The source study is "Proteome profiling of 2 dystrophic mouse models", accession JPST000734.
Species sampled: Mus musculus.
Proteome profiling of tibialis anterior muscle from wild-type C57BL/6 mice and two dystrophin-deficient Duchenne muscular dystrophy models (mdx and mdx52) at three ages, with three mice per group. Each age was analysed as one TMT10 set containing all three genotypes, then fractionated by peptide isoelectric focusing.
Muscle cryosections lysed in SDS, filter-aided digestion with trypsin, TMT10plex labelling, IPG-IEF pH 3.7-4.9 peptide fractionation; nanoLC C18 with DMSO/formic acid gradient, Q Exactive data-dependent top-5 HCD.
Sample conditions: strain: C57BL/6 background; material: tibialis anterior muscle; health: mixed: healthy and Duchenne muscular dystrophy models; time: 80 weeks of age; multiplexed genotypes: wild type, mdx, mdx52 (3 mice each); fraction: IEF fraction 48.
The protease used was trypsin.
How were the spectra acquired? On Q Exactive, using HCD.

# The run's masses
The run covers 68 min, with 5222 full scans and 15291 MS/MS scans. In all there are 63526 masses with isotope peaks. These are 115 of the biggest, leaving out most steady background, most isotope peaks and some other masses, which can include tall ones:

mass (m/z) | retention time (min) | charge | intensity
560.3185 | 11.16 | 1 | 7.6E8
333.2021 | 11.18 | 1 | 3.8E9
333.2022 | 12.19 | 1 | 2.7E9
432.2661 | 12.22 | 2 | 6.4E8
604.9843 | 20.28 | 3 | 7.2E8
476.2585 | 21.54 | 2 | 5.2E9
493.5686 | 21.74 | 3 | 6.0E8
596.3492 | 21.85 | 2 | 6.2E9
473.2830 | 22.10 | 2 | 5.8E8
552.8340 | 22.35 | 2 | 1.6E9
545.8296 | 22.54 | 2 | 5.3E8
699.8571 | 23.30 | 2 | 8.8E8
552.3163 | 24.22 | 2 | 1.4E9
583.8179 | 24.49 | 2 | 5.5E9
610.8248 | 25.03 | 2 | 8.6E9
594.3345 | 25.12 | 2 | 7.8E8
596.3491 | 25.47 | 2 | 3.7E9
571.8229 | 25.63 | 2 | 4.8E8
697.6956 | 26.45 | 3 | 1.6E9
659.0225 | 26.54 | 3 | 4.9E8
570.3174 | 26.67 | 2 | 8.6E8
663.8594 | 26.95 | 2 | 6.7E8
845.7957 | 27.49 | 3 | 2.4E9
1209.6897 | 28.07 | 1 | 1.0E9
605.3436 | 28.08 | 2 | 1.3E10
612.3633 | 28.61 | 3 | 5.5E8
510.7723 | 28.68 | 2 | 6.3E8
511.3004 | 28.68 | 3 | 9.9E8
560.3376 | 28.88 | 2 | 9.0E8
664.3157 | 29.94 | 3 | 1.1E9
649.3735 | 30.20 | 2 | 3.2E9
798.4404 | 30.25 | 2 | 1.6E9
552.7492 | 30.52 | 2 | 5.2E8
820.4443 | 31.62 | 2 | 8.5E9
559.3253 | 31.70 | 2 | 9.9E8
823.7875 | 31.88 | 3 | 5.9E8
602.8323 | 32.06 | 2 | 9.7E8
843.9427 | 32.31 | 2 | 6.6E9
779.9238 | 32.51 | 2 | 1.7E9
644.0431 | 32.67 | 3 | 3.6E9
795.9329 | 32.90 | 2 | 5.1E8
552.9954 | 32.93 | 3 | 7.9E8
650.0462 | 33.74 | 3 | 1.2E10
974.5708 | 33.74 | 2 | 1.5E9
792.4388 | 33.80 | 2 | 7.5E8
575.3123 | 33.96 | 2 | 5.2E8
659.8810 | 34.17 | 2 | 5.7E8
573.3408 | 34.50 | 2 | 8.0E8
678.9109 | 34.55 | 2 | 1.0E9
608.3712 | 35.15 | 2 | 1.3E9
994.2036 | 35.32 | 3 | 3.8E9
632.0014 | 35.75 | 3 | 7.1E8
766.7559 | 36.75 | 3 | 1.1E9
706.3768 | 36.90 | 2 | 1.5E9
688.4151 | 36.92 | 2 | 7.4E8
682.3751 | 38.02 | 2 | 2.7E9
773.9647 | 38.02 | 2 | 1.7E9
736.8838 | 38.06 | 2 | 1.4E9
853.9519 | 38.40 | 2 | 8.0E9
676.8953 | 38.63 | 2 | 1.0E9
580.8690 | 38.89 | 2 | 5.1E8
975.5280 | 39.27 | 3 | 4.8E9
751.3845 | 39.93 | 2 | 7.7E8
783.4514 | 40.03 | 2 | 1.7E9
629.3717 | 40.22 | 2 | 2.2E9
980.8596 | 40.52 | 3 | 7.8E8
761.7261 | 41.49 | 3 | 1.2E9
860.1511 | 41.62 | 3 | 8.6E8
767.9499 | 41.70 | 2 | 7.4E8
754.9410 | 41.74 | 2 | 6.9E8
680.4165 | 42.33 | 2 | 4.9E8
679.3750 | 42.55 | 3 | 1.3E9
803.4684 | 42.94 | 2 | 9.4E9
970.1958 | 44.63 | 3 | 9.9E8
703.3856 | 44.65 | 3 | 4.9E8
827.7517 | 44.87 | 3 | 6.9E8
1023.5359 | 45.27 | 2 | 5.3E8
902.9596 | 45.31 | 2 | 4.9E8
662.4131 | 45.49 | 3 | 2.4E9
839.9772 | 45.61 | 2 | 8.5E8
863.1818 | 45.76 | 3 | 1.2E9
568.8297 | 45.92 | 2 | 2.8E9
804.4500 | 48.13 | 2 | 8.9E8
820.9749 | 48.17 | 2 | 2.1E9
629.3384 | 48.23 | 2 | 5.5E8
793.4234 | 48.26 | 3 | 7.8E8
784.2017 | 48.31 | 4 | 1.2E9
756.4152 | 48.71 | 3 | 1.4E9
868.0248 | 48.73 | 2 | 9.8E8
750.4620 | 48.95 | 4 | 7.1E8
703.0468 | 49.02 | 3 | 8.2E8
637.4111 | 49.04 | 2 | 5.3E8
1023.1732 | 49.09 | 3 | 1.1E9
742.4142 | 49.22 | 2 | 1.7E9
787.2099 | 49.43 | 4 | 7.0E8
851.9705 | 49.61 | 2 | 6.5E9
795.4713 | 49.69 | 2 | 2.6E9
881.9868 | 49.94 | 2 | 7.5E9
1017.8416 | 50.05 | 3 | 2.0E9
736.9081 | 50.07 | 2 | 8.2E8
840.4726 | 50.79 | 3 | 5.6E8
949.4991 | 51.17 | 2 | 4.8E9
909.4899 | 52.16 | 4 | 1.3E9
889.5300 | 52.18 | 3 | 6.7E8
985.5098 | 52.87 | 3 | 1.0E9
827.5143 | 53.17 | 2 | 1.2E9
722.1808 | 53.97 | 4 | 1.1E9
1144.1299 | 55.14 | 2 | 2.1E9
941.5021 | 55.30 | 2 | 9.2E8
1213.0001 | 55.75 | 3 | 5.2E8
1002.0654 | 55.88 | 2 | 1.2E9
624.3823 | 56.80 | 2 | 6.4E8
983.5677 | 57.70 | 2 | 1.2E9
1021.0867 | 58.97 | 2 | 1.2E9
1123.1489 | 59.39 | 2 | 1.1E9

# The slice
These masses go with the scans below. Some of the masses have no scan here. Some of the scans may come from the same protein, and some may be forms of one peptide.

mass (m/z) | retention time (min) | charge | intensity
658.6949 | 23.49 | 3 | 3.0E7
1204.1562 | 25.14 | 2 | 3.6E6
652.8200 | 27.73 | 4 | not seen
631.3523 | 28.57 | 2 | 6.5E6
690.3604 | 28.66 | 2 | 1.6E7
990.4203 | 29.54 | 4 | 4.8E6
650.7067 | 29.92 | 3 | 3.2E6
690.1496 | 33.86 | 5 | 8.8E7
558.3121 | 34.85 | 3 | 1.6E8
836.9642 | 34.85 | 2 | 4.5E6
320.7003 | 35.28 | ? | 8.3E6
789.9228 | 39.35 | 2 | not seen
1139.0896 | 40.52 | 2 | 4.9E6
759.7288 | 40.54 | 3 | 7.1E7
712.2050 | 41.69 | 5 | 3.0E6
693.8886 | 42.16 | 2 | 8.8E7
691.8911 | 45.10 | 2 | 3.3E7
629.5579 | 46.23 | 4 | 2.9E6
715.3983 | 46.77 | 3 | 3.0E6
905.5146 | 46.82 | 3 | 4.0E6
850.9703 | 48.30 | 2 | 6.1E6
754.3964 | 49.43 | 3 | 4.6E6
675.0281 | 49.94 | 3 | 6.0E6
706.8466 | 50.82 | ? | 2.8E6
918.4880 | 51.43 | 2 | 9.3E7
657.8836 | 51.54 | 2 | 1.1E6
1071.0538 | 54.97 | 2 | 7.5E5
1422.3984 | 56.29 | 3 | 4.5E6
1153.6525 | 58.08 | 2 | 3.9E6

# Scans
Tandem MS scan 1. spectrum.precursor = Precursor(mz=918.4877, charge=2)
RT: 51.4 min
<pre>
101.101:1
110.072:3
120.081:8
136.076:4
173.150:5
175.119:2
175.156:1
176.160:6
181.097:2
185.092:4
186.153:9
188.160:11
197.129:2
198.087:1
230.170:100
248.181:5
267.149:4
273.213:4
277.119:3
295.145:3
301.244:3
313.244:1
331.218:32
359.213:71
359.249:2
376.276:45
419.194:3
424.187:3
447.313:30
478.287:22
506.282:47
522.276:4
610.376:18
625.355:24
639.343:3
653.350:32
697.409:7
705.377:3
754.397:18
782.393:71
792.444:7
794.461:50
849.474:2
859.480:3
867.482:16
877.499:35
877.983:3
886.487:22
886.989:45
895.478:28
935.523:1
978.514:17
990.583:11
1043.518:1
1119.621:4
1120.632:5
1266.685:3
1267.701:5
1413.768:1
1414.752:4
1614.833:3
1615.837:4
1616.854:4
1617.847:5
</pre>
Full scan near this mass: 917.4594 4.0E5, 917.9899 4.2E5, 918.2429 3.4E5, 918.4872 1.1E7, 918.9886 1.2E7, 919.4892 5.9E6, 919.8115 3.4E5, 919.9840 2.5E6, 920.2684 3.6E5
Putative peptide: (tmt)-EFFEIM(ox)PSYAK(tmt) - confident
From: Propionyl-CoA carboxylase beta chain, mitochondrial (Pccb, Q99MN9)
Ion assignments:
376.276  y1
447.313  y2
610.376  y3
697.409  y4
794.461  y5
359.213  b1
506.282  b2
653.350  b3
782.393  b4
895.478  b5
359.249  y1-NH3
877.499  y6-CH4SO
990.583  y7-CH4SO
1119.621  y8-CH4SO
1413.768  y10-CH4SO
978.514  b6-CH4SO
331.218  a1
478.287  a2
625.355  a3
754.397  a4
867.482  a5
886.487  precursor-CH4SO^2+
185.092  PS internal
267.149  FF-CO internal
277.119  FE internal
295.145  FF internal
419.194  PSYA internal
424.187  FFE internal
120.081  imm F
136.076  imm Y
230.170  whole tag
886.989  precursor-CH4SO^2+ isotope
1120.632  y8-CH4SO isotope

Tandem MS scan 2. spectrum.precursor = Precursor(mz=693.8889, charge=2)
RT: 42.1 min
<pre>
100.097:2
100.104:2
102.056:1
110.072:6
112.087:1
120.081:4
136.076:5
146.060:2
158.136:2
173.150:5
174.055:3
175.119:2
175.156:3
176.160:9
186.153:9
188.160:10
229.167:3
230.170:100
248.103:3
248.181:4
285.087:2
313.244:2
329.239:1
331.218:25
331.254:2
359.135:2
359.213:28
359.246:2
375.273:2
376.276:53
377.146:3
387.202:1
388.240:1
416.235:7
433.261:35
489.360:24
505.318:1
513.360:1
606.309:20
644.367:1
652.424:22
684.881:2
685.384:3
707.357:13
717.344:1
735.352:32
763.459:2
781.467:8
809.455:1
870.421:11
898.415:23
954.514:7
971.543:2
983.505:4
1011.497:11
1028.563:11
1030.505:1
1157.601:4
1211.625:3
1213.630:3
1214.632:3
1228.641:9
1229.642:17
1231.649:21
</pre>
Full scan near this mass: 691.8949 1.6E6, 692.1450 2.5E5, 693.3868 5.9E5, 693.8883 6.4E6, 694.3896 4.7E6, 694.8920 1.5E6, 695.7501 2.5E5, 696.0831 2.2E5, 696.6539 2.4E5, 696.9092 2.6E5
Putative peptide: (tmt)-EGW(kyn)EYLK(tmt) - fairly confident
From: MICOS complex subunit MIC13 (Micos13, Q8R404)
Ion assignments:
376.276  y1
489.360  y2
652.424  y3
781.467  y4
971.543  y5
1028.563  y6
359.213  b1
416.235  b2
606.309  b3
735.352  b4
898.415  b5
1011.497  b6
359.246  y1-NH3
763.459  y4-H2O
954.514  y5-NH3
717.344  b4-H2O
331.218  a1
388.240  a2
707.357  a4
870.421  a5
983.505  a6
684.881  precursor-H2O^2+
248.103  GW(kyn) internal
359.135  GW(kyn)E-H2O internal
377.146  GW(kyn)E internal
102.056  imm E
136.076  imm Y
230.170  whole tag
685.384  precursor-H2O^2+ isotope

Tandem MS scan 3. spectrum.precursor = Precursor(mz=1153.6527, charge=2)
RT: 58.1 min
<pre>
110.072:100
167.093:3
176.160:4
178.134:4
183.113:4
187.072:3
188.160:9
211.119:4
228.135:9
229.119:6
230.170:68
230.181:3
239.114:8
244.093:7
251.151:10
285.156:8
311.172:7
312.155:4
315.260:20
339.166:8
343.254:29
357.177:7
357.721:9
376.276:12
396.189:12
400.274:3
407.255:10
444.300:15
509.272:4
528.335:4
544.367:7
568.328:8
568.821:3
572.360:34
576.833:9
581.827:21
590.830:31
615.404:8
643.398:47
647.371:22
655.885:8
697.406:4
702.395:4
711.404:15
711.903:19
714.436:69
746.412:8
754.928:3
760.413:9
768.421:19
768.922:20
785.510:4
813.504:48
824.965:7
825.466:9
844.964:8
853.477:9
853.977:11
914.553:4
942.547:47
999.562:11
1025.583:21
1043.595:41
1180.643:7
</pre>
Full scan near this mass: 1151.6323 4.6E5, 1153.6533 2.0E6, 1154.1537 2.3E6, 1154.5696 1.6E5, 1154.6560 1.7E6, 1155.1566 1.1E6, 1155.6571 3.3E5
Putative peptide: (tmt)-LTQAAVETHLQNLGLGGELL - confident
From: Atypical kinase COQ8A, mitochondrial (Coq8a, Q60936)
Ion assignments:
343.254  b1
444.300  b2
572.360  b3
643.398  b4
714.436  b5
813.504  b6
942.547  b7
1043.595  b8
1180.643  b9
647.371  b10^2+
711.404  b11^2+
768.421  b12^2+
824.965  b13^2+
853.477  b14^2+
697.406  b5-NH3
1025.583  b8-H2O
702.395  b11-H2O^2+
844.964  b14-NH3^2+
315.260  a1
544.367  a3
615.404  a4
785.510  a6
914.553  a7
187.072  GE internal
211.119  TH-CO internal
228.135  NL internal
229.119  VE internal
239.114  TH internal
244.093  GGE internal
251.151  HL internal
285.156  NLG internal
357.177  LGGE internal
110.072  imm H
230.170  whole tag
711.903  b11^2+ isotope
768.922  b12^2+ isotope
825.466  b13^2+ isotope
853.977  b14^2+ isotope

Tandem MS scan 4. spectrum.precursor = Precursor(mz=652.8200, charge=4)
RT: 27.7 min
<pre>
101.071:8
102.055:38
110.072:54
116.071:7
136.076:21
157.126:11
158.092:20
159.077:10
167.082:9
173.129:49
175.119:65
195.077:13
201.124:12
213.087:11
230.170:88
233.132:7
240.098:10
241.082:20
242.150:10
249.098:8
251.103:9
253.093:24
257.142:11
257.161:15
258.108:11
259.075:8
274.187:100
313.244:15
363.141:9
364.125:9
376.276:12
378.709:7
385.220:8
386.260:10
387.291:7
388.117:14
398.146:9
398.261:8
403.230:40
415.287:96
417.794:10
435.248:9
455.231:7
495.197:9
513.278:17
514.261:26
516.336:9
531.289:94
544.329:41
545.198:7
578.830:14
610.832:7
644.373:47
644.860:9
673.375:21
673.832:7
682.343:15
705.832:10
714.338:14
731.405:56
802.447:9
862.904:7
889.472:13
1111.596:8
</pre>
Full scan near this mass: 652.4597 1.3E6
Putative peptide: GK(tmt)EEM(ox)LNQHDYESASLQEVR - fairly confident
From: Alpha-actinin-3 (Actn3, O88990)
Ion assignments:
175.119  y1
274.187  y2
403.230  y3
531.289  y4
644.373  y5
731.405  y6
802.447  y7
889.472  y8
415.287  b2
544.329  b3
673.375  b4
714.338  b10^2+
158.092  y1-NH3
257.161  y2-NH3
385.220  y3-H2O
513.278  y4-H2O
514.261  y4-NH3
257.142  y4-H2O^2+
398.261  b2-NH3
1111.596  b8-CH4SO
705.832  b10-NH3^2+
387.291  a2
516.336  a3
159.077  SA internal
173.129  SL-CO internal
201.124  SL internal
240.098  QE-H2O internal
242.150  LQ internal
253.093  HD internal
258.108  QE internal
495.197  NQHD internal
545.198  HDYE internal
101.071  imm Q
102.055  imm E
110.072  imm H
136.076  imm Y
230.170  whole tag

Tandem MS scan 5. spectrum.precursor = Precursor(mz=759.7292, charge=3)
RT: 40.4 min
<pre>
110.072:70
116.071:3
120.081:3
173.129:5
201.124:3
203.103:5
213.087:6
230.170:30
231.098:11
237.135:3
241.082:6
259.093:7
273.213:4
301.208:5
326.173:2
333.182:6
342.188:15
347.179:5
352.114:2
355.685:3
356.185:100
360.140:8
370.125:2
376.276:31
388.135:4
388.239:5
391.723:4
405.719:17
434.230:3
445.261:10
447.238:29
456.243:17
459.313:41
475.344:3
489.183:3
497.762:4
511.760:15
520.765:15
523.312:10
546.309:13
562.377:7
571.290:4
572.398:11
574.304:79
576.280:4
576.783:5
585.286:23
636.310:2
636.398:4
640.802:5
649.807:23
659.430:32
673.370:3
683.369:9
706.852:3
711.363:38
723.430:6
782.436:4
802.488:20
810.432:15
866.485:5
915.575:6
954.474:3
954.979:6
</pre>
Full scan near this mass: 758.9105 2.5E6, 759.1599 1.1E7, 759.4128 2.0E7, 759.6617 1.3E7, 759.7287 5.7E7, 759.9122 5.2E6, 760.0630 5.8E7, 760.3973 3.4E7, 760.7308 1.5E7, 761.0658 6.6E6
Putative peptide: (tmt)-ASGEHVTEEEIE(me)SLM(ox)K(tmt) - fairly confident
From: Troponin C, skeletal muscle (Tnnc2, P20801)
Ion assignments:
376.276  y1
523.312  y2
636.398  y3
723.430  y4
866.485  y5
301.208  b1
388.239  b2
445.261  b3
574.304  b4
711.363  b5
356.185  b5^2+
810.432  b6
405.719  b6^2+
456.243  b7^2+
520.765  b8^2+
585.286  b9^2+
649.807  b10^2+
459.313  y2-CH4SO
572.398  y3-CH4SO
659.430  y4-CH4SO
802.488  y5-CH4SO
915.575  y6-CH4SO
347.179  b5-H2O^2+
447.238  b7-H2O^2+
511.760  b8-H2O^2+
576.280  b9-H2O^2+
640.802  b10-H2O^2+
273.213  a1
546.309  a4
683.369  a5
782.436  a6
173.129  VT-CO internal
201.124  VT internal
203.103  TE-CO internal
213.087  TE-H2O internal
231.098  TE internal
237.135  HV internal
241.082  EE-H2O internal
259.093  EE internal
360.140  TEE internal
370.125  EEE-H2O internal
388.135  EEE internal
489.183  TEEE internal
110.072  imm H
230.170  whole tag
576.783  b9-H2O^2+ isotope

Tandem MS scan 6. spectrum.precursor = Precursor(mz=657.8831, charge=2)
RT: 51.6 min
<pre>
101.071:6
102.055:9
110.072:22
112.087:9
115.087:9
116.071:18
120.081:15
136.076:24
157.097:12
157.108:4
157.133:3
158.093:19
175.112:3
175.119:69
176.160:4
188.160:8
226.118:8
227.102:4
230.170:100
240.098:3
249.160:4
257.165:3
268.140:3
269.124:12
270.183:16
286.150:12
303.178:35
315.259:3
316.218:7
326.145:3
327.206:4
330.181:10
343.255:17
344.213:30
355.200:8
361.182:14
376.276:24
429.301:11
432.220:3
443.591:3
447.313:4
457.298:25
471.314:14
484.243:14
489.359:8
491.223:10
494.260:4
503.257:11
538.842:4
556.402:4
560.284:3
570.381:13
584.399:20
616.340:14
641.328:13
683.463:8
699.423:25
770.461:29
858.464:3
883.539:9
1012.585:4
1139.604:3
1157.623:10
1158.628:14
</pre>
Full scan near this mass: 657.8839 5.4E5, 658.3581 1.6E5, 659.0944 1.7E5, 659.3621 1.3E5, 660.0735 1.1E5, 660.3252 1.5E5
Putative peptide: (tmt)-NLLEALEQR - confident
From: Coiled-coil and C2 domain-containing protein 1A (Cc2d1a, Q8K1A6)
Ion assignments:
175.119  y1
303.178  y2
432.220  y3
616.340  y5
858.464  y7
344.213  b1
457.298  b2
570.381  b3
699.423  b4
770.461  b5
883.539  b6
1012.585  b7
157.108  y1-H2O
158.093  y1-NH3
286.150  y2-NH3
316.218  a1
429.301  a2
101.071  imm Q
102.055  imm E
112.087  imm R-NH3
230.170  whole tag

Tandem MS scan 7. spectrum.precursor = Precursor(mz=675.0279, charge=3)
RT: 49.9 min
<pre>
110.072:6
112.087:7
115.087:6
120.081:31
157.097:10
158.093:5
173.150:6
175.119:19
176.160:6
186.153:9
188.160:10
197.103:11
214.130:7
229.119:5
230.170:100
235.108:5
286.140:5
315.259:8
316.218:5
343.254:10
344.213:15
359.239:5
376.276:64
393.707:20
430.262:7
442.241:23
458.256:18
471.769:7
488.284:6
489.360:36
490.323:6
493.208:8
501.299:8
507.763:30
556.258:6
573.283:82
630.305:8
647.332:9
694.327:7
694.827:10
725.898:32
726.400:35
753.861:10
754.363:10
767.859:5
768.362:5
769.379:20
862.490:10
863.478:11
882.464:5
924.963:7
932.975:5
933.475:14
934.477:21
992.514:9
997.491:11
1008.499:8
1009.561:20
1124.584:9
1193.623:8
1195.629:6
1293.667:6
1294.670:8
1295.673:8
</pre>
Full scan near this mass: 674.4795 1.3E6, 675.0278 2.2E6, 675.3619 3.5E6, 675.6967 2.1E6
Putative peptide: (tmt)-NNDGRIDFD(-h2o)EFLK(tmt) - leaning or (tmt)-NNDGRIDFDE(-h2o)FLK(tmt) - doubtful
Positional isomers that this scan does not fully resolve.
From: Troponin C, skeletal muscle (Tnnc2, P20801)
Ion assignments (first sequence):
376.276  y1
489.360  y2
862.490  y5
1009.561  y6
1124.584  y7
725.898  y10^2+
344.213  b1
458.256  b2
573.283  b3
630.305  b4
393.707  b5^2+
507.763  b7^2+
694.327  b10^2+
767.859  b11^2+
556.258  b3-NH3
769.379  b5-NH3
882.464  b6-NH3
997.491  b7-NH3
316.218  a1
430.262  a2
214.130  GR internal
229.119  ID internal
442.241  DGRI internal
112.087  imm R-NH3
120.081  imm F
230.170  whole tag
694.827  b10^2+ isotope
726.400  y10^2+ isotope
768.362  b11^2+ isotope

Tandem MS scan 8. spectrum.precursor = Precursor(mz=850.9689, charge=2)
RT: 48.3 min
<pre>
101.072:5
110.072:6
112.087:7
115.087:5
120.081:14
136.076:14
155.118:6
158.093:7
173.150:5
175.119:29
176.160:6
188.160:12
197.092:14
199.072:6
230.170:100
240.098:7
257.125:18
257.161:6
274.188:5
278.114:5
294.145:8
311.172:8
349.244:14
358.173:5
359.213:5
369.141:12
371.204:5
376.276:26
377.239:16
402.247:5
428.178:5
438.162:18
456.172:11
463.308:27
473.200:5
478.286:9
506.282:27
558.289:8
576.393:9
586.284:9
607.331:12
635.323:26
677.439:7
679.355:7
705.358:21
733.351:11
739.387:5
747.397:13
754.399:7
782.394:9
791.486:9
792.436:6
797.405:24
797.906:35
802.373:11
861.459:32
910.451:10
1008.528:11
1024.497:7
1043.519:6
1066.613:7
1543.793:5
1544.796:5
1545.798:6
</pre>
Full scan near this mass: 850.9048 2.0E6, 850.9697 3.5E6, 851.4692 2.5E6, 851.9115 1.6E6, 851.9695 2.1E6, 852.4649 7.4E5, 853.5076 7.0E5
Putative peptide: (tmt)-FEEFQNTLSK(tmt) - confident
From: Alpha-taxilin (Txlna, Q6PAM1)
Ion assignments:
376.276  y1
463.308  y2
576.393  y3
677.439  y4
791.486  y5
1066.613  y7
377.239  b1
506.282  b2
635.323  b3
782.394  b4
910.451  b5
1024.497  b6
349.244  a1
478.286  a2
607.331  a3
754.399  a4
101.072  imm Q
120.081  imm F
230.170  whole tag

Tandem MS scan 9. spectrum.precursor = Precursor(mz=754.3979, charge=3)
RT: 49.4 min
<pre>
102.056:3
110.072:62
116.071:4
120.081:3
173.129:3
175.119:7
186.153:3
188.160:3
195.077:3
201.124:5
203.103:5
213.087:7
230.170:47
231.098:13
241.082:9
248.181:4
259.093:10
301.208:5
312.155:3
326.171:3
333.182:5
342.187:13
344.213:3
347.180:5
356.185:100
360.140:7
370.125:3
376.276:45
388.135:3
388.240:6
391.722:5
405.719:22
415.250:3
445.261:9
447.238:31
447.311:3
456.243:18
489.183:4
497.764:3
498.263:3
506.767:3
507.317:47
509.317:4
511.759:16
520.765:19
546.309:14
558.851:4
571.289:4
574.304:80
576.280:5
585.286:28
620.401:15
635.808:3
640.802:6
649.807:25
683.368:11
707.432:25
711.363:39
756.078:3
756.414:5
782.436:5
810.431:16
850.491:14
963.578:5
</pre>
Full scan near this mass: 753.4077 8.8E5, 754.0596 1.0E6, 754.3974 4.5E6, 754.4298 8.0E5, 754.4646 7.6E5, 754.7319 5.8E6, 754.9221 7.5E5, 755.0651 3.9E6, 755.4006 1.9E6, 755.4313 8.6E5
Compared with scan 5, this peptide measures about 15.99 Da lighter. Recurring here: that scan's b5^2+, b6, b6^2+, b7^2+, b8^2+, b9^2+, b10^2+ and y1. Moved by the same mass: that scan's y2 to 507.317, y3 to 620.401, y4 to 707.432, y5 to 850.491.
Putative peptide: (tmt)-ASGEHVTEEEIE(me)SLMK(tmt) - fairly confident
From: Troponin C, skeletal muscle (Tnnc2, P20801)
Ion assignments:
376.276  y1
507.317  y2
620.401  y3
707.432  y4
850.491  y5
963.578  y6
301.208  b1
388.240  b2
445.261  b3
574.304  b4
711.363  b5
356.185  b5^2+
810.431  b6
405.719  b6^2+
456.243  b7^2+
520.765  b8^2+
585.286  b9^2+
649.807  b10^2+
347.180  b5-H2O^2+
447.238  b7-H2O^2+
511.759  b8-H2O^2+
576.280  b9-H2O^2+
640.802  b10-H2O^2+
546.309  a4
683.368  a5
782.436  a6
173.129  VT-CO internal
201.124  VT internal
203.103  TE-CO internal
213.087  TE-H2O internal
231.098  TE internal
241.082  EE-H2O internal
259.093  EE internal
360.140  TEE internal
370.125  EEE-H2O internal
388.135  EEE internal
489.183  TEEE internal
102.056  imm E
110.072  imm H
230.170  whole tag

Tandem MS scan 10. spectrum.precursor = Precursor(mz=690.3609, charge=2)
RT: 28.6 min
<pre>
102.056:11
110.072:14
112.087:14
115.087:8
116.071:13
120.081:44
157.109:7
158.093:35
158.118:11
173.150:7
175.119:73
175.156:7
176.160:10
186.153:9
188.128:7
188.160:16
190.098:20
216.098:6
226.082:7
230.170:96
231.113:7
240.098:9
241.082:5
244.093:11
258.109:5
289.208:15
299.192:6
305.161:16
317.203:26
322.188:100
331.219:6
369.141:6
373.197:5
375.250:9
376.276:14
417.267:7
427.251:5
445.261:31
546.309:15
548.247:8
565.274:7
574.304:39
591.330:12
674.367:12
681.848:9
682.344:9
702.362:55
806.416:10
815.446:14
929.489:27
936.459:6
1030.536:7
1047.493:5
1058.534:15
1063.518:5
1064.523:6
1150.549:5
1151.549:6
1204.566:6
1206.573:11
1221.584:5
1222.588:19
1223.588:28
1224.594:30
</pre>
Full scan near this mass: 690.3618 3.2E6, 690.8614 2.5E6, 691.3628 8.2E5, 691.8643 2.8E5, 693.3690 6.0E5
Putative peptide: (tmt)-SQEQLNEFR - confident
From: Alpha-actinin-3 (Actn3, O88990)
Ion assignments:
175.119  y1
322.188  y2
565.274  y4
806.416  y6
1063.518  y8
317.203  b1
445.261  b2
574.304  b3
702.362  b4
815.446  b5
929.489  b6
1058.534  b7
157.109  y1-H2O
158.093  y1-NH3
305.161  y2-NH3
548.247  y4-NH3
427.251  b2-H2O
289.208  a1
417.267  a2
546.309  a3
674.367  a4
1030.536  a7
681.848  precursor-NH3^2+
216.098  NE-CO internal
226.082  NE-H2O internal
240.098  QE-H2O internal
244.093  NE internal
258.109  QE internal
102.056  imm E
112.087  imm R-NH3
120.081  imm F
230.170  whole tag
682.344  precursor-NH3^2+ isotope
1064.523  y8 isotope

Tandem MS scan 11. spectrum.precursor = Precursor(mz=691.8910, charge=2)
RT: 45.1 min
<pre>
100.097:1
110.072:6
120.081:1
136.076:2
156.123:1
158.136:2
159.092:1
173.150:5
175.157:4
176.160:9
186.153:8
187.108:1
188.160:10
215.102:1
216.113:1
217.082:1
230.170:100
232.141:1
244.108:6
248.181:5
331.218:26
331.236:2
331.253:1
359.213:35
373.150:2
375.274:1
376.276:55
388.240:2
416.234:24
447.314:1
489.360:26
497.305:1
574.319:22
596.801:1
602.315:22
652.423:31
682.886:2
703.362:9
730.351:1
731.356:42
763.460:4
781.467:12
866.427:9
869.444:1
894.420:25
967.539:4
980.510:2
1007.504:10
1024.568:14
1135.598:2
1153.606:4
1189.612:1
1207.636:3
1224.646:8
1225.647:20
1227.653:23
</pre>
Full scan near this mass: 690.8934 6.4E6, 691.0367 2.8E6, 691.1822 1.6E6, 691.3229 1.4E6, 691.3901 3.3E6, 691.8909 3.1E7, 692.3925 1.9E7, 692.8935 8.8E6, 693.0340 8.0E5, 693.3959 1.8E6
Against scan 2, this peptide measures about 4.00 Da lighter. The peaks in common include scan 2's b1, b2, y1, y2, y3 and y4. Shifted by that mass: that scan's b3 to 602.315, b4 to 731.356, b5 to 894.420, b6 to 1007.504, y5 to 967.539.
Putative peptide: (tmt)-EGWEYLK(tmt) - confident
From: MICOS complex subunit MIC13 (Micos13, Q8R404)
Ion assignments:
376.276  y1
489.360  y2
652.423  y3
781.467  y4
967.539  y5
1024.568  y6
359.213  b1
416.234  b2
602.315  b3
731.356  b4
894.420  b5
1007.504  b6
763.460  y4-H2O
331.218  a1
388.240  a2
574.319  a3
703.362  a4
866.427  a5
682.886  precursor-H2O^2+
216.113  GW-CO internal
244.108  GW internal
373.150  GWE internal
136.076  imm Y
159.092  imm W
230.170  whole tag

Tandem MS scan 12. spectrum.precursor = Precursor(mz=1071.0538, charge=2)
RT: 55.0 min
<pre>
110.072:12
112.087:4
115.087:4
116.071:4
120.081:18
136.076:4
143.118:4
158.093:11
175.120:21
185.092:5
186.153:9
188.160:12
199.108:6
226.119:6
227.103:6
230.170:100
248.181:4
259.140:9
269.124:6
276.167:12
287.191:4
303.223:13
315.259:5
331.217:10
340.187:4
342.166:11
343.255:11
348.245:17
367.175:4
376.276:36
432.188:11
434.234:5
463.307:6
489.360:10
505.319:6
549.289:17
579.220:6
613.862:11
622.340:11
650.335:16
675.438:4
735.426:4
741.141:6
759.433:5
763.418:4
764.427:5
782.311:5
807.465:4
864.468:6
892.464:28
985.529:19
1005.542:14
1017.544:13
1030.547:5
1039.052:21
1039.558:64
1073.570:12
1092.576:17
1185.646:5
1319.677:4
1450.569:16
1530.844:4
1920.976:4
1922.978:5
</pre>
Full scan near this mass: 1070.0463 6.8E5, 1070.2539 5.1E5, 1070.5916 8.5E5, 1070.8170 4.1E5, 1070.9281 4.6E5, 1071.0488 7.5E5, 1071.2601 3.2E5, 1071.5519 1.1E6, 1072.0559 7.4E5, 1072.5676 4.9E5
Putative peptide: (tmt)-TW(diox)TLELSPELVSM(ox)TTR - leaning or (tmt)-TW(diox)TLELSP(ox)ELVSMTTR - doubtful
Positional isomers that this scan does not fully resolve.
From: MKIAA0225 protein (Nup205, Q6ZQG1)
Ion assignments (first sequence):
175.120  y1
276.167  y2
331.217  b1
549.289  b2
650.335  b3
763.418  b4
892.464  b5
1005.542  b6
1092.576  b7
1530.844  b11
158.093  y1-NH3
259.140  y2-NH3
759.433  y7-CH4SO
985.529  y9-CH4SO
1185.646  y11-CH4SO
303.223  a1
622.340  a3
735.426  a4
864.468  a5
1039.052  precursor-CH4SO^2+
340.187  PEL internal
112.087  imm R-NH3
230.170  whole tag

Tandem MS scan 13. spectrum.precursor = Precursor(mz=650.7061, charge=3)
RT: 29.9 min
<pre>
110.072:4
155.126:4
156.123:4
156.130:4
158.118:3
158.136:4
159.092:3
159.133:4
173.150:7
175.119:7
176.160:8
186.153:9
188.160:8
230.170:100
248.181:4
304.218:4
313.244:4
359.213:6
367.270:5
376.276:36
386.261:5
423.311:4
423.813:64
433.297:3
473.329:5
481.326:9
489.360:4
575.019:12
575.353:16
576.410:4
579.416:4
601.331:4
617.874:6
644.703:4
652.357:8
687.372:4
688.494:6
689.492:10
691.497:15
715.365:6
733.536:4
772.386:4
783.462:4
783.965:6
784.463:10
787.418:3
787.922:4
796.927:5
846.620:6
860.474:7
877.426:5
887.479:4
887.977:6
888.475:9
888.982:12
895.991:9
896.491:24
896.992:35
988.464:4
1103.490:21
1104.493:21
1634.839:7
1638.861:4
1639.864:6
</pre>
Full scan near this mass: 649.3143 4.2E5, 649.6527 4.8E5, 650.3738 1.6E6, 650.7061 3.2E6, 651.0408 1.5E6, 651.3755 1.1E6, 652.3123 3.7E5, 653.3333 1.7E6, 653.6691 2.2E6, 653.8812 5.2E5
Putative peptide: no confident match

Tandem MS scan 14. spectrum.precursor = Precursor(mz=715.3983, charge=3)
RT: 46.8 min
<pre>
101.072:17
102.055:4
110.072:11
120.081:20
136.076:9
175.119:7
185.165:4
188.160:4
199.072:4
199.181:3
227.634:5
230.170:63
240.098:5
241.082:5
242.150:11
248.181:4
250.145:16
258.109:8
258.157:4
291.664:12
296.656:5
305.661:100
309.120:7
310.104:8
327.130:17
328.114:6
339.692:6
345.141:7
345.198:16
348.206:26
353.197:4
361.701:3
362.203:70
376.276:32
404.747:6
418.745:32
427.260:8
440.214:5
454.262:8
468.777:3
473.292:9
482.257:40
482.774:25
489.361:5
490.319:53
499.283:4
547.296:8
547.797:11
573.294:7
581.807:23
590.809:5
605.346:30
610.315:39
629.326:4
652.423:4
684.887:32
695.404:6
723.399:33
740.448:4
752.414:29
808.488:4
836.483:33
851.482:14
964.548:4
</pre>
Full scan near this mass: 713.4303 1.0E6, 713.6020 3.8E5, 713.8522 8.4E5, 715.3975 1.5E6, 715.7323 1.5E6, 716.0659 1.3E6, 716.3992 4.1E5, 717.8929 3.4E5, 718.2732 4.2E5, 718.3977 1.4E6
Putative peptide: (tmt)-DHQLLQESLVFDNK(tmt) - confident
From: Alpha-actinin-3 (Actn3, O88990)
Ion assignments:
376.276  y1
490.319  y2
605.346  y3
752.414  y4
851.482  y5
345.198  b1
482.257  b2
610.315  b3
305.661  b3^2+
723.399  b4
362.203  b4^2+
836.483  b5
418.745  b5^2+
964.548  b6
482.774  b6^2+
547.296  b7^2+
590.809  b8^2+
473.292  y2-NH3
296.656  b3-H2O^2+
353.197  b4-H2O^2+
581.807  b8-H2O^2+
454.262  a2
695.404  a4
808.488  a5
240.098  QE-H2O internal
242.150  QL internal
258.109  QE internal
327.130  QES-H2O internal
345.141  QES internal
101.072  imm Q
102.055  imm E
110.072  imm H
120.081  imm F
230.170  whole tag
547.797  b7^2+ isotope

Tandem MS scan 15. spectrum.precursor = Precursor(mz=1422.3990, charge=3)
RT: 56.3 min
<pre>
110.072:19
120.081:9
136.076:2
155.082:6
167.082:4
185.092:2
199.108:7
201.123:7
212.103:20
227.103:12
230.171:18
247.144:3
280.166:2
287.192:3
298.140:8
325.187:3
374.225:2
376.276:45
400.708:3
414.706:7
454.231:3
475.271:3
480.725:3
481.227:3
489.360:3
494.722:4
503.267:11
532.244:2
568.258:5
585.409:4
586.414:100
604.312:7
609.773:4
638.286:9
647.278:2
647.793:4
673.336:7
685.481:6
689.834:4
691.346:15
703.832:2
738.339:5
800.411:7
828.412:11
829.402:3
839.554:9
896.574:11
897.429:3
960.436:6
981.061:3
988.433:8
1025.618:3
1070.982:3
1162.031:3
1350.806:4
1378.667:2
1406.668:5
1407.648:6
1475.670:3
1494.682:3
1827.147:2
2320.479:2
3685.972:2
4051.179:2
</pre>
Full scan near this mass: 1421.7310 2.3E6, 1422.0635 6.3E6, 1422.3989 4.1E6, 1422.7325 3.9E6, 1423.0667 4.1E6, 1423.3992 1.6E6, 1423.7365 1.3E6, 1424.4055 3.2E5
Putative peptide: (tmt)-GSETSHC(cam)FTGLSPEAEYGVTVFVQTPNLEGPGVPIK(tmt) via the M+2 peak - fairly confident or (tmt)-GSETSHC(cam)FTGLSPEAEYGVTVFVQTPN(deam)LEGPGVPIK(tmt) via the M+1 peak - doubtful
The 1 Da shift has two readings: isotope or deamidation.
From: Collagen alpha-1(XII) chain (Col12a1, Q60847)
Ion assignments (first sequence):
376.276  y1
489.360  y2
586.414  y3
685.481  y4
839.554  y6
896.574  y7
1025.618  y8
287.192  b1
374.225  b2
503.267  b3
604.312  b4
691.346  b5
828.412  b6
414.706  b6^2+
988.433  b7
494.722  b7^2+
568.258  b8^2+
1406.668  b11
703.832  b11^2+
960.436  b16^2+
673.336  b5-H2O
609.773  b9-H2O^2+
638.286  b10-H2O^2+
1475.670  b12-H2O
738.339  b12-H2O^2+
475.271  a3
800.411  a6
1378.667  a11
155.082  GP internal
167.082  SP-H2O internal
185.092  SP internal
199.108  TP internal
201.123  LS internal
212.103  PN internal
227.103  PE internal
247.144  VF internal
298.140  PEA internal
325.187  PNL internal
454.231  PNLE internal
110.072  imm H
120.081  imm F
136.076  imm Y
230.171  whole tag

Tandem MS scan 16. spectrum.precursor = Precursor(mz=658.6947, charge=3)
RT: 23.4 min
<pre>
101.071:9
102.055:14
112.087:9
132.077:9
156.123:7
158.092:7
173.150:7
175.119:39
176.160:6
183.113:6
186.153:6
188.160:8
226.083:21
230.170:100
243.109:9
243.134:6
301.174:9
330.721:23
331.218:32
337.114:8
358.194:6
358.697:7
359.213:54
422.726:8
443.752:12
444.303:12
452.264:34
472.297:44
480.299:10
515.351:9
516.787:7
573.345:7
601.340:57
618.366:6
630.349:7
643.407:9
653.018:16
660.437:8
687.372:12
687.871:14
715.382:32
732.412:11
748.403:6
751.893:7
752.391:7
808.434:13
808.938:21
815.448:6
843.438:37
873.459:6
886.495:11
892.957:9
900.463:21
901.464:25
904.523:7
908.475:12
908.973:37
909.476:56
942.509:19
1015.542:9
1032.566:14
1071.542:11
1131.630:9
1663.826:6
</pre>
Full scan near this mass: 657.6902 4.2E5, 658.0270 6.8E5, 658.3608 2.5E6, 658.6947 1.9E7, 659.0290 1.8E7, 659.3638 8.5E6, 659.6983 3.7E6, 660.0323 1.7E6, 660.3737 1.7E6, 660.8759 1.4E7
Putative peptide: none found

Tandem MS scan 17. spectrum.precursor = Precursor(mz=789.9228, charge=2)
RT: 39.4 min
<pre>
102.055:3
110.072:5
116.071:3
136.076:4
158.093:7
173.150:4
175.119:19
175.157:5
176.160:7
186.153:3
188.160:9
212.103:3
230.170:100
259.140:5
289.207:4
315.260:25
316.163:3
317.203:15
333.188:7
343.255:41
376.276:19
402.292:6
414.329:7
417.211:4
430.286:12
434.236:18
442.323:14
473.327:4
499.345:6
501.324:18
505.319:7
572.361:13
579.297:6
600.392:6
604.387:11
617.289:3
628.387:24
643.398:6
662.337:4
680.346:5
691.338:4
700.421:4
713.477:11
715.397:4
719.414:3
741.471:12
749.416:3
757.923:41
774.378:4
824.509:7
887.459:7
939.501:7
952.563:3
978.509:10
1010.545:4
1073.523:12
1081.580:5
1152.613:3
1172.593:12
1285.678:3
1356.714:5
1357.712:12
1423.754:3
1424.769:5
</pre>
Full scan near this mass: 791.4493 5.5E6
Putative peptide: (tmt)-LVGEIM(ox)QETGTR - confident
From: Vigilin (Hdlbp, Q8VDJ3)
Ion assignments:
175.119  y1
333.188  y3
434.236  y4
691.338  y6
343.255  b1
442.323  b2
499.345  b3
628.387  b4
741.471  b5
158.093  y1-NH3
259.140  y2-NH3
316.163  y3-NH3
417.211  y4-NH3
774.378  y7-CH4SO
887.459  y8-CH4SO
1073.523  y10-CH4SO
1172.593  y11-CH4SO
824.509  b6-CH4SO
952.563  b7-CH4SO
1285.678  b10-H2O
315.260  a1
414.329  a2
600.392  a4
713.477  a5
757.923  precursor-CH4SO^2+
102.055  imm E
230.170  whole tag

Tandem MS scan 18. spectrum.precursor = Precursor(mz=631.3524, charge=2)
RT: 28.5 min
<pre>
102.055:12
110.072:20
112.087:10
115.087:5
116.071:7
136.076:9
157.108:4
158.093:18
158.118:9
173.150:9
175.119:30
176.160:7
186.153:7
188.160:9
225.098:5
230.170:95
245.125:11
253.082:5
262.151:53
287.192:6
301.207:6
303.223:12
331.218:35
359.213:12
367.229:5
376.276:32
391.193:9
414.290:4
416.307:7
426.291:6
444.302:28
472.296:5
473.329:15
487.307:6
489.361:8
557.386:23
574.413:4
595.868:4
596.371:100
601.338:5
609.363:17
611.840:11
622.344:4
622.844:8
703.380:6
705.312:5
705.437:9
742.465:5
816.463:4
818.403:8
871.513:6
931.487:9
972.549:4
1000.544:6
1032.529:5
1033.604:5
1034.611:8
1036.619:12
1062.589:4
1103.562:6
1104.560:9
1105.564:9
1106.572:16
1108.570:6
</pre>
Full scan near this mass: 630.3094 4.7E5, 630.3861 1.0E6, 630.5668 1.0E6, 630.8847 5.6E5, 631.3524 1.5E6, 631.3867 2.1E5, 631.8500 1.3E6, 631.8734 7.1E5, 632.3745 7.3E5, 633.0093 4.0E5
Putative peptide: (tmt)-TLLEAENSR - fairly confident or (tmt)-TLLEANESR - doubtful
Two adjacent residues could be the other way round.
From: Nestin (Nes, Q6P5H2)
Ion assignments (first sequence):
175.119  y1
262.151  y2
705.312  y6
818.403  y7
931.487  y8
331.218  b1
444.302  b2
557.386  b3
1000.544  b7
157.108  y1-H2O
158.093  y1-NH3
245.125  y2-NH3
426.291  b2-H2O
303.223  a1
416.307  a2
622.344  precursor-H2O^2+
622.844  precursor-NH3^2+
102.055  imm E
112.087  imm R-NH3
230.170  whole tag

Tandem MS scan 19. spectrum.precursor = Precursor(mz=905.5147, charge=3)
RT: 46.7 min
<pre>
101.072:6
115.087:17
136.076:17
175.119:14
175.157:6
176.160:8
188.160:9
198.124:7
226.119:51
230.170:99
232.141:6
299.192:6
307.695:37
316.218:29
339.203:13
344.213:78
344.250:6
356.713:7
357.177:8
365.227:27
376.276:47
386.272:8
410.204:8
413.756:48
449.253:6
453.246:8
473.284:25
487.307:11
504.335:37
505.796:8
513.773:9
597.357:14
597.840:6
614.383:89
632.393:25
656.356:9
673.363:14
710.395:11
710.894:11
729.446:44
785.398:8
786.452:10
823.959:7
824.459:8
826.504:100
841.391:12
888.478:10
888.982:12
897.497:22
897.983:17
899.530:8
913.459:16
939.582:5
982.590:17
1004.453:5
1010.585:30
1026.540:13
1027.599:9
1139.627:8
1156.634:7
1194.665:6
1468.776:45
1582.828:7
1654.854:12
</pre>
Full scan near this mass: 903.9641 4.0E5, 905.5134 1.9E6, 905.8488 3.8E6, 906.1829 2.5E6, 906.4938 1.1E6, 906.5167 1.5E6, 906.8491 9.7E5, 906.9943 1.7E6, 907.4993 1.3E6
Putative peptide: (tmt)-RLDPDAIPSPQLNELPPQQK(tmt) - confident
From: MKIAA0079 protein (Sec24c, Q80U83)
Ion assignments:
376.276  y1
504.335  y2
632.393  y3
729.446  y4
365.227  y4^2+
826.504  y5
413.756  y5^2+
939.582  y6
386.272  b1
614.383  b3
307.695  b3^2+
897.497  b6
449.253  b6^2+
1010.585  b7
505.796  b7^2+
1194.665  b9
597.840  b9^2+
710.395  b11^2+
823.959  b13^2+
888.478  b14^2+
487.307  y2-NH3
356.713  y4-NH3^2+
597.357  b3-NH3
982.590  a7
198.124  PQ-CO internal
226.119  PQ internal
339.203  PQL internal
357.177  LNE internal
410.204  PSPQ internal
453.246  PQLN internal
101.072  imm Q
230.170  whole tag
710.894  b11^2+ isotope
824.459  b13^2+ isotope
888.982  b14^2+ isotope

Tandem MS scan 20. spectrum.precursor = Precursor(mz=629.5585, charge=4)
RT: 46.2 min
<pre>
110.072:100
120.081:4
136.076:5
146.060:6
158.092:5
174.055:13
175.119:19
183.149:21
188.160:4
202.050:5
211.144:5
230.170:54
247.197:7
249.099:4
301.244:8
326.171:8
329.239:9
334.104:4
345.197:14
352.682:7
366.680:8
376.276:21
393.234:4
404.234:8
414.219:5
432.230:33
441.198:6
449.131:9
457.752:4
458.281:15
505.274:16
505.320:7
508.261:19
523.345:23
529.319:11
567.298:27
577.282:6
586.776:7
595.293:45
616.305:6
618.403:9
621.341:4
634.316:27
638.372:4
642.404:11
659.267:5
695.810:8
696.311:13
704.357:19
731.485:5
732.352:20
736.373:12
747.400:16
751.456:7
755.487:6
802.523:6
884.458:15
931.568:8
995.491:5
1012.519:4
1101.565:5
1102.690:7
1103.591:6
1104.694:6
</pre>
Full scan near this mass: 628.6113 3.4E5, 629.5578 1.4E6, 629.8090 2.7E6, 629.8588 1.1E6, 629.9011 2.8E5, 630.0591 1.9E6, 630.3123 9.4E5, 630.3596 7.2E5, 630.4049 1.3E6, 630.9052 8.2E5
Putative peptide: (tmt)-DSYHPLDDW(diox)IQHIETTQR - fairly confident
From: Dystonin (Dst, Q91ZU6)
Ion assignments:
175.119  y1
505.274  y4
634.316  y5
747.400  y6
884.458  y7
1012.519  y8
345.197  b1
432.230  b2
595.293  b3
732.352  b4
366.680  b4^2+
586.776  b8^2+
695.810  b9^2+
158.092  y1-NH3
616.305  y5-H2O
995.491  y8-NH3
414.219  b2-H2O
577.282  b3-H2O
404.234  a2
567.298  a3
704.357  a4
183.149  PL-CO internal
211.144  PL internal
326.171  PLD internal
334.104  DW(diox) internal
441.198  PLDD internal
449.131  DDW(diox) internal
659.267  PLDDW(diox) internal
110.072  imm H
136.076  imm Y
230.170  whole tag
696.311  b9^2+ isotope

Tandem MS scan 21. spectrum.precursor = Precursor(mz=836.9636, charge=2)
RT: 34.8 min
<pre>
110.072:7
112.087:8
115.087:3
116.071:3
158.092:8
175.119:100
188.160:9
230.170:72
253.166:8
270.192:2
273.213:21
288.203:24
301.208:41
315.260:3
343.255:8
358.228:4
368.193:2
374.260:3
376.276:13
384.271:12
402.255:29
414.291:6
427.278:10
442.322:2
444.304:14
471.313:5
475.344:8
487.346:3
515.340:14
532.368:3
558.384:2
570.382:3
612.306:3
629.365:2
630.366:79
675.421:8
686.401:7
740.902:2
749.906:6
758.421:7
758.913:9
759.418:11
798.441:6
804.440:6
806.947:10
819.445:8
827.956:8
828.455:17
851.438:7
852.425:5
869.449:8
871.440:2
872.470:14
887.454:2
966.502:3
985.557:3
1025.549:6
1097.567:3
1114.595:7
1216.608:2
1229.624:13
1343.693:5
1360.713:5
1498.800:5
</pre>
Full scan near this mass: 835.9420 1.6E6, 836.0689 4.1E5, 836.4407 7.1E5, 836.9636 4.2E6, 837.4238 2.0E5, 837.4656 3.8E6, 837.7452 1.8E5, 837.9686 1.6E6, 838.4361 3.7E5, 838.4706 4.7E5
Putative peptide: (tmt)-ATIDQNLEDLRR - confident
From: Apolipoprotein A-IV (Apoa4, P06728)
Ion assignments:
175.119  y1
444.304  y3
301.208  b1
402.255  b2
515.340  b3
630.366  b4
758.421  b5
872.470  b6
985.557  b7
1114.595  b8
1229.624  b9
1498.800  b11
749.906  b11^2+
158.092  y1-NH3
427.278  y3-NH3
1025.549  y8-H2O
1097.567  b8-NH3
740.902  b11-H2O^2+
273.213  a1
374.260  a2
487.346  a3
827.956  precursor-H2O^2+
828.455  precursor-NH3^2+
270.192  LR internal
112.087  imm R-NH3
230.170  whole tag

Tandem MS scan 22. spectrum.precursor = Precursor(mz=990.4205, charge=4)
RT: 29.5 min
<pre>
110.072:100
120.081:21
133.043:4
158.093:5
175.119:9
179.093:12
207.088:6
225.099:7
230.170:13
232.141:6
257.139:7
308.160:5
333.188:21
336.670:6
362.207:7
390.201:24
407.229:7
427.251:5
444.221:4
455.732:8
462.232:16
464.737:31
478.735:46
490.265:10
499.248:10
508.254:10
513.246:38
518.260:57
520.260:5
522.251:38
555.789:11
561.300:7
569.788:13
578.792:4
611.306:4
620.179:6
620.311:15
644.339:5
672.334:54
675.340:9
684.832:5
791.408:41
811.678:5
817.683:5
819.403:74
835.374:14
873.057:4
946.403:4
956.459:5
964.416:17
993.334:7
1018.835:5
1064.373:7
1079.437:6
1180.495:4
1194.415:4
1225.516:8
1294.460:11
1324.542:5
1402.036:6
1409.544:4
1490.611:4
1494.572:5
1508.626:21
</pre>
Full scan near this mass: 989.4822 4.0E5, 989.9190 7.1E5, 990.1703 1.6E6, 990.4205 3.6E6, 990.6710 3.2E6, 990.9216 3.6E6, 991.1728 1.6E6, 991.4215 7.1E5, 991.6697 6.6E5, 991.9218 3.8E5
Putative peptide: (tmt)-C(cam)QPGFHSLTEAGC(cam)RPC(cam)SC(cam)DPSGSTDEC(cam)NVETGR via the M+1 peak - fairly confident
From: a variant or close relative of Laminin subunit gamma-1 (Lamc1, P02468)
Ion assignments:
175.119  y1
232.141  y2
333.188  y3
462.232  y4
561.300  y5
675.340  y6
835.374  y7
964.416  y8
1079.437  y9
1180.495  y10
1324.542  y12
1508.626  y14
390.201  b1
518.260  b2
672.334  b4
819.403  b5
956.459  b6
478.735  b6^2+
522.251  b7^2+
578.792  b8^2+
1225.516  b19^2+
158.093  y1-NH3
444.221  y4-H2O
946.403  y8-H2O
1490.611  y14-H2O
513.246  b7-H2O^2+
569.788  b8-H2O^2+
620.311  b9-H2O^2+
684.832  b10-H2O^2+
362.207  a1
490.265  a2
644.339  a4
791.408  a5
207.088  HS-H2O internal
225.099  HS internal
620.179  PC(cam)SC(cam)D internal
110.072  imm H
120.081  imm F
133.043  imm C(cam)
230.170  whole tag

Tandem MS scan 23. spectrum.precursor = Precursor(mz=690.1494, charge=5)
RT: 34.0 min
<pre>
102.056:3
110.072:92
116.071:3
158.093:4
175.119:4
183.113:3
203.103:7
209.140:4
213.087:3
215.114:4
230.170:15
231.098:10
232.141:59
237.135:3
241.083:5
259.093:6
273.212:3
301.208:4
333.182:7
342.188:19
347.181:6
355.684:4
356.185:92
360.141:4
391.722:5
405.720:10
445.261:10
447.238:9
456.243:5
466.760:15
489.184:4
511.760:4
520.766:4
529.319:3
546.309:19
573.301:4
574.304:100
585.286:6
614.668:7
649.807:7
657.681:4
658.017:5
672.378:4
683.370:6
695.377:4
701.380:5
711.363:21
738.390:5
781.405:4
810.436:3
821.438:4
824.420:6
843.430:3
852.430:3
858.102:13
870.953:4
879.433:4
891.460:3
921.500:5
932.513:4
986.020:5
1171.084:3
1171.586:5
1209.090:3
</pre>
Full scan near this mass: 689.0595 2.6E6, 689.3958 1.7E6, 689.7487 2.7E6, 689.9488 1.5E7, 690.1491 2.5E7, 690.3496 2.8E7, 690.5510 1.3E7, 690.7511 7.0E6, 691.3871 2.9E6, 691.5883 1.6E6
Putative peptide: no reliable match

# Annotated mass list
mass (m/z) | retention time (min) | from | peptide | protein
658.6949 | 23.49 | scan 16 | unknown | -
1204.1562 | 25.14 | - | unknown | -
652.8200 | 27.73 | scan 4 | GK(tmt)EEM(ox)LNQHDYESASLQEVR | Actn3
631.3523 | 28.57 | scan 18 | (tmt)-TLLEAENSR | Nes
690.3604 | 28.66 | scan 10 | (tmt)-SQEQLNEFR | Actn3
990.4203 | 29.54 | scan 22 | (tmt)-C(cam)QPGFHSLTEAGC(cam)RPC(cam)SC(cam)DPSGSTDEC(cam)NVETGR via the M+1 peak | a variant or close relative of Lamc1
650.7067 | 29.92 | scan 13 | unknown | -
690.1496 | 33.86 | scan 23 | unknown | -
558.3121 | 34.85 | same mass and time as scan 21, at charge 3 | (tmt)-ATIDQNLEDLRR | Apoa4
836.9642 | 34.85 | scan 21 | (tmt)-ATIDQNLEDLRR | Apoa4
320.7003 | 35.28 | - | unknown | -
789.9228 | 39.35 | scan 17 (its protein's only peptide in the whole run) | (tmt)-LVGEIM(ox)QETGTR | Hdlbp (rests on one peptide)
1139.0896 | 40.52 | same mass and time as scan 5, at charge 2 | (tmt)-ASGEHVTEEEIE(me)SLM(ox)K(tmt) | Tnnc2
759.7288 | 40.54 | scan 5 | (tmt)-ASGEHVTEEEIE(me)SLM(ox)K(tmt) | Tnnc2
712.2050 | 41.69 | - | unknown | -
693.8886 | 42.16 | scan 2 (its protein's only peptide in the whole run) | (tmt)-EGW(kyn)EYLK(tmt) | Micos13 (rests on one peptide)
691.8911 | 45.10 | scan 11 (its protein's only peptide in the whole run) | (tmt)-EGWEYLK(tmt) | Micos13 (rests on one peptide)
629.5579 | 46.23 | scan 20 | (tmt)-DSYHPLDDW(diox)IQHIETTQR | Dst
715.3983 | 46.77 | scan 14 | (tmt)-DHQLLQESLVFDNK(tmt) | Actn3
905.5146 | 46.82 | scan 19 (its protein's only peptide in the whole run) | (tmt)-RLDPDAIPSPQLNELPPQQK(tmt) | Sec24c (rests on one peptide)
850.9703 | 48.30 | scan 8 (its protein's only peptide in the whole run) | (tmt)-FEEFQNTLSK(tmt) | Txlna (rests on one peptide)
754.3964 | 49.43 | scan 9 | (tmt)-ASGEHVTEEEIE(me)SLMK(tmt) | Tnnc2
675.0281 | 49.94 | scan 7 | (tmt)-NNDGRIDFD(-h2o)EFLK(tmt) (site uncertain) | Tnnc2
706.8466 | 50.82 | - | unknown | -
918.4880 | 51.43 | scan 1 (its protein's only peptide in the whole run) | (tmt)-EFFEIM(ox)PSYAK(tmt) | Pccb (rests on one peptide)
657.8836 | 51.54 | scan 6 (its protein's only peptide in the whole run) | (tmt)-NLLEALEQR | Cc2d1a (rests on one peptide)
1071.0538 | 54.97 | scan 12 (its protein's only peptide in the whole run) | (tmt)-TW(diox)TLELSPELVSM(ox)TTR (site uncertain) | Nup205 (rests on one peptide)
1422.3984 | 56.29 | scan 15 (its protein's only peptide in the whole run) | (tmt)-GSETSHC(cam)FTGLSPEAEYGVTVFVQTPNLEGPGVPIK(tmt) via the M+2 peak | Col12a1 (rests on one peptide)
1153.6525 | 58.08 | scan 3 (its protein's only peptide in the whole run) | (tmt)-LTQAAVETHLQNLGLGGELL | Coq8a (rests on one peptide)

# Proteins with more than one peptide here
- Scans 4, 10 and 14: 3 peptides of Alpha-actinin-3 (Actn3, O88990). These scans cover residues 425-444, 704-717 and 757-765 of its 900 residues.
- Scans 5, 7 and 9: 2 peptides of Troponin C, skeletal muscle (Tnnc2, P20801). These scans cover residues 122-137 and 142-154 of its 160 residues.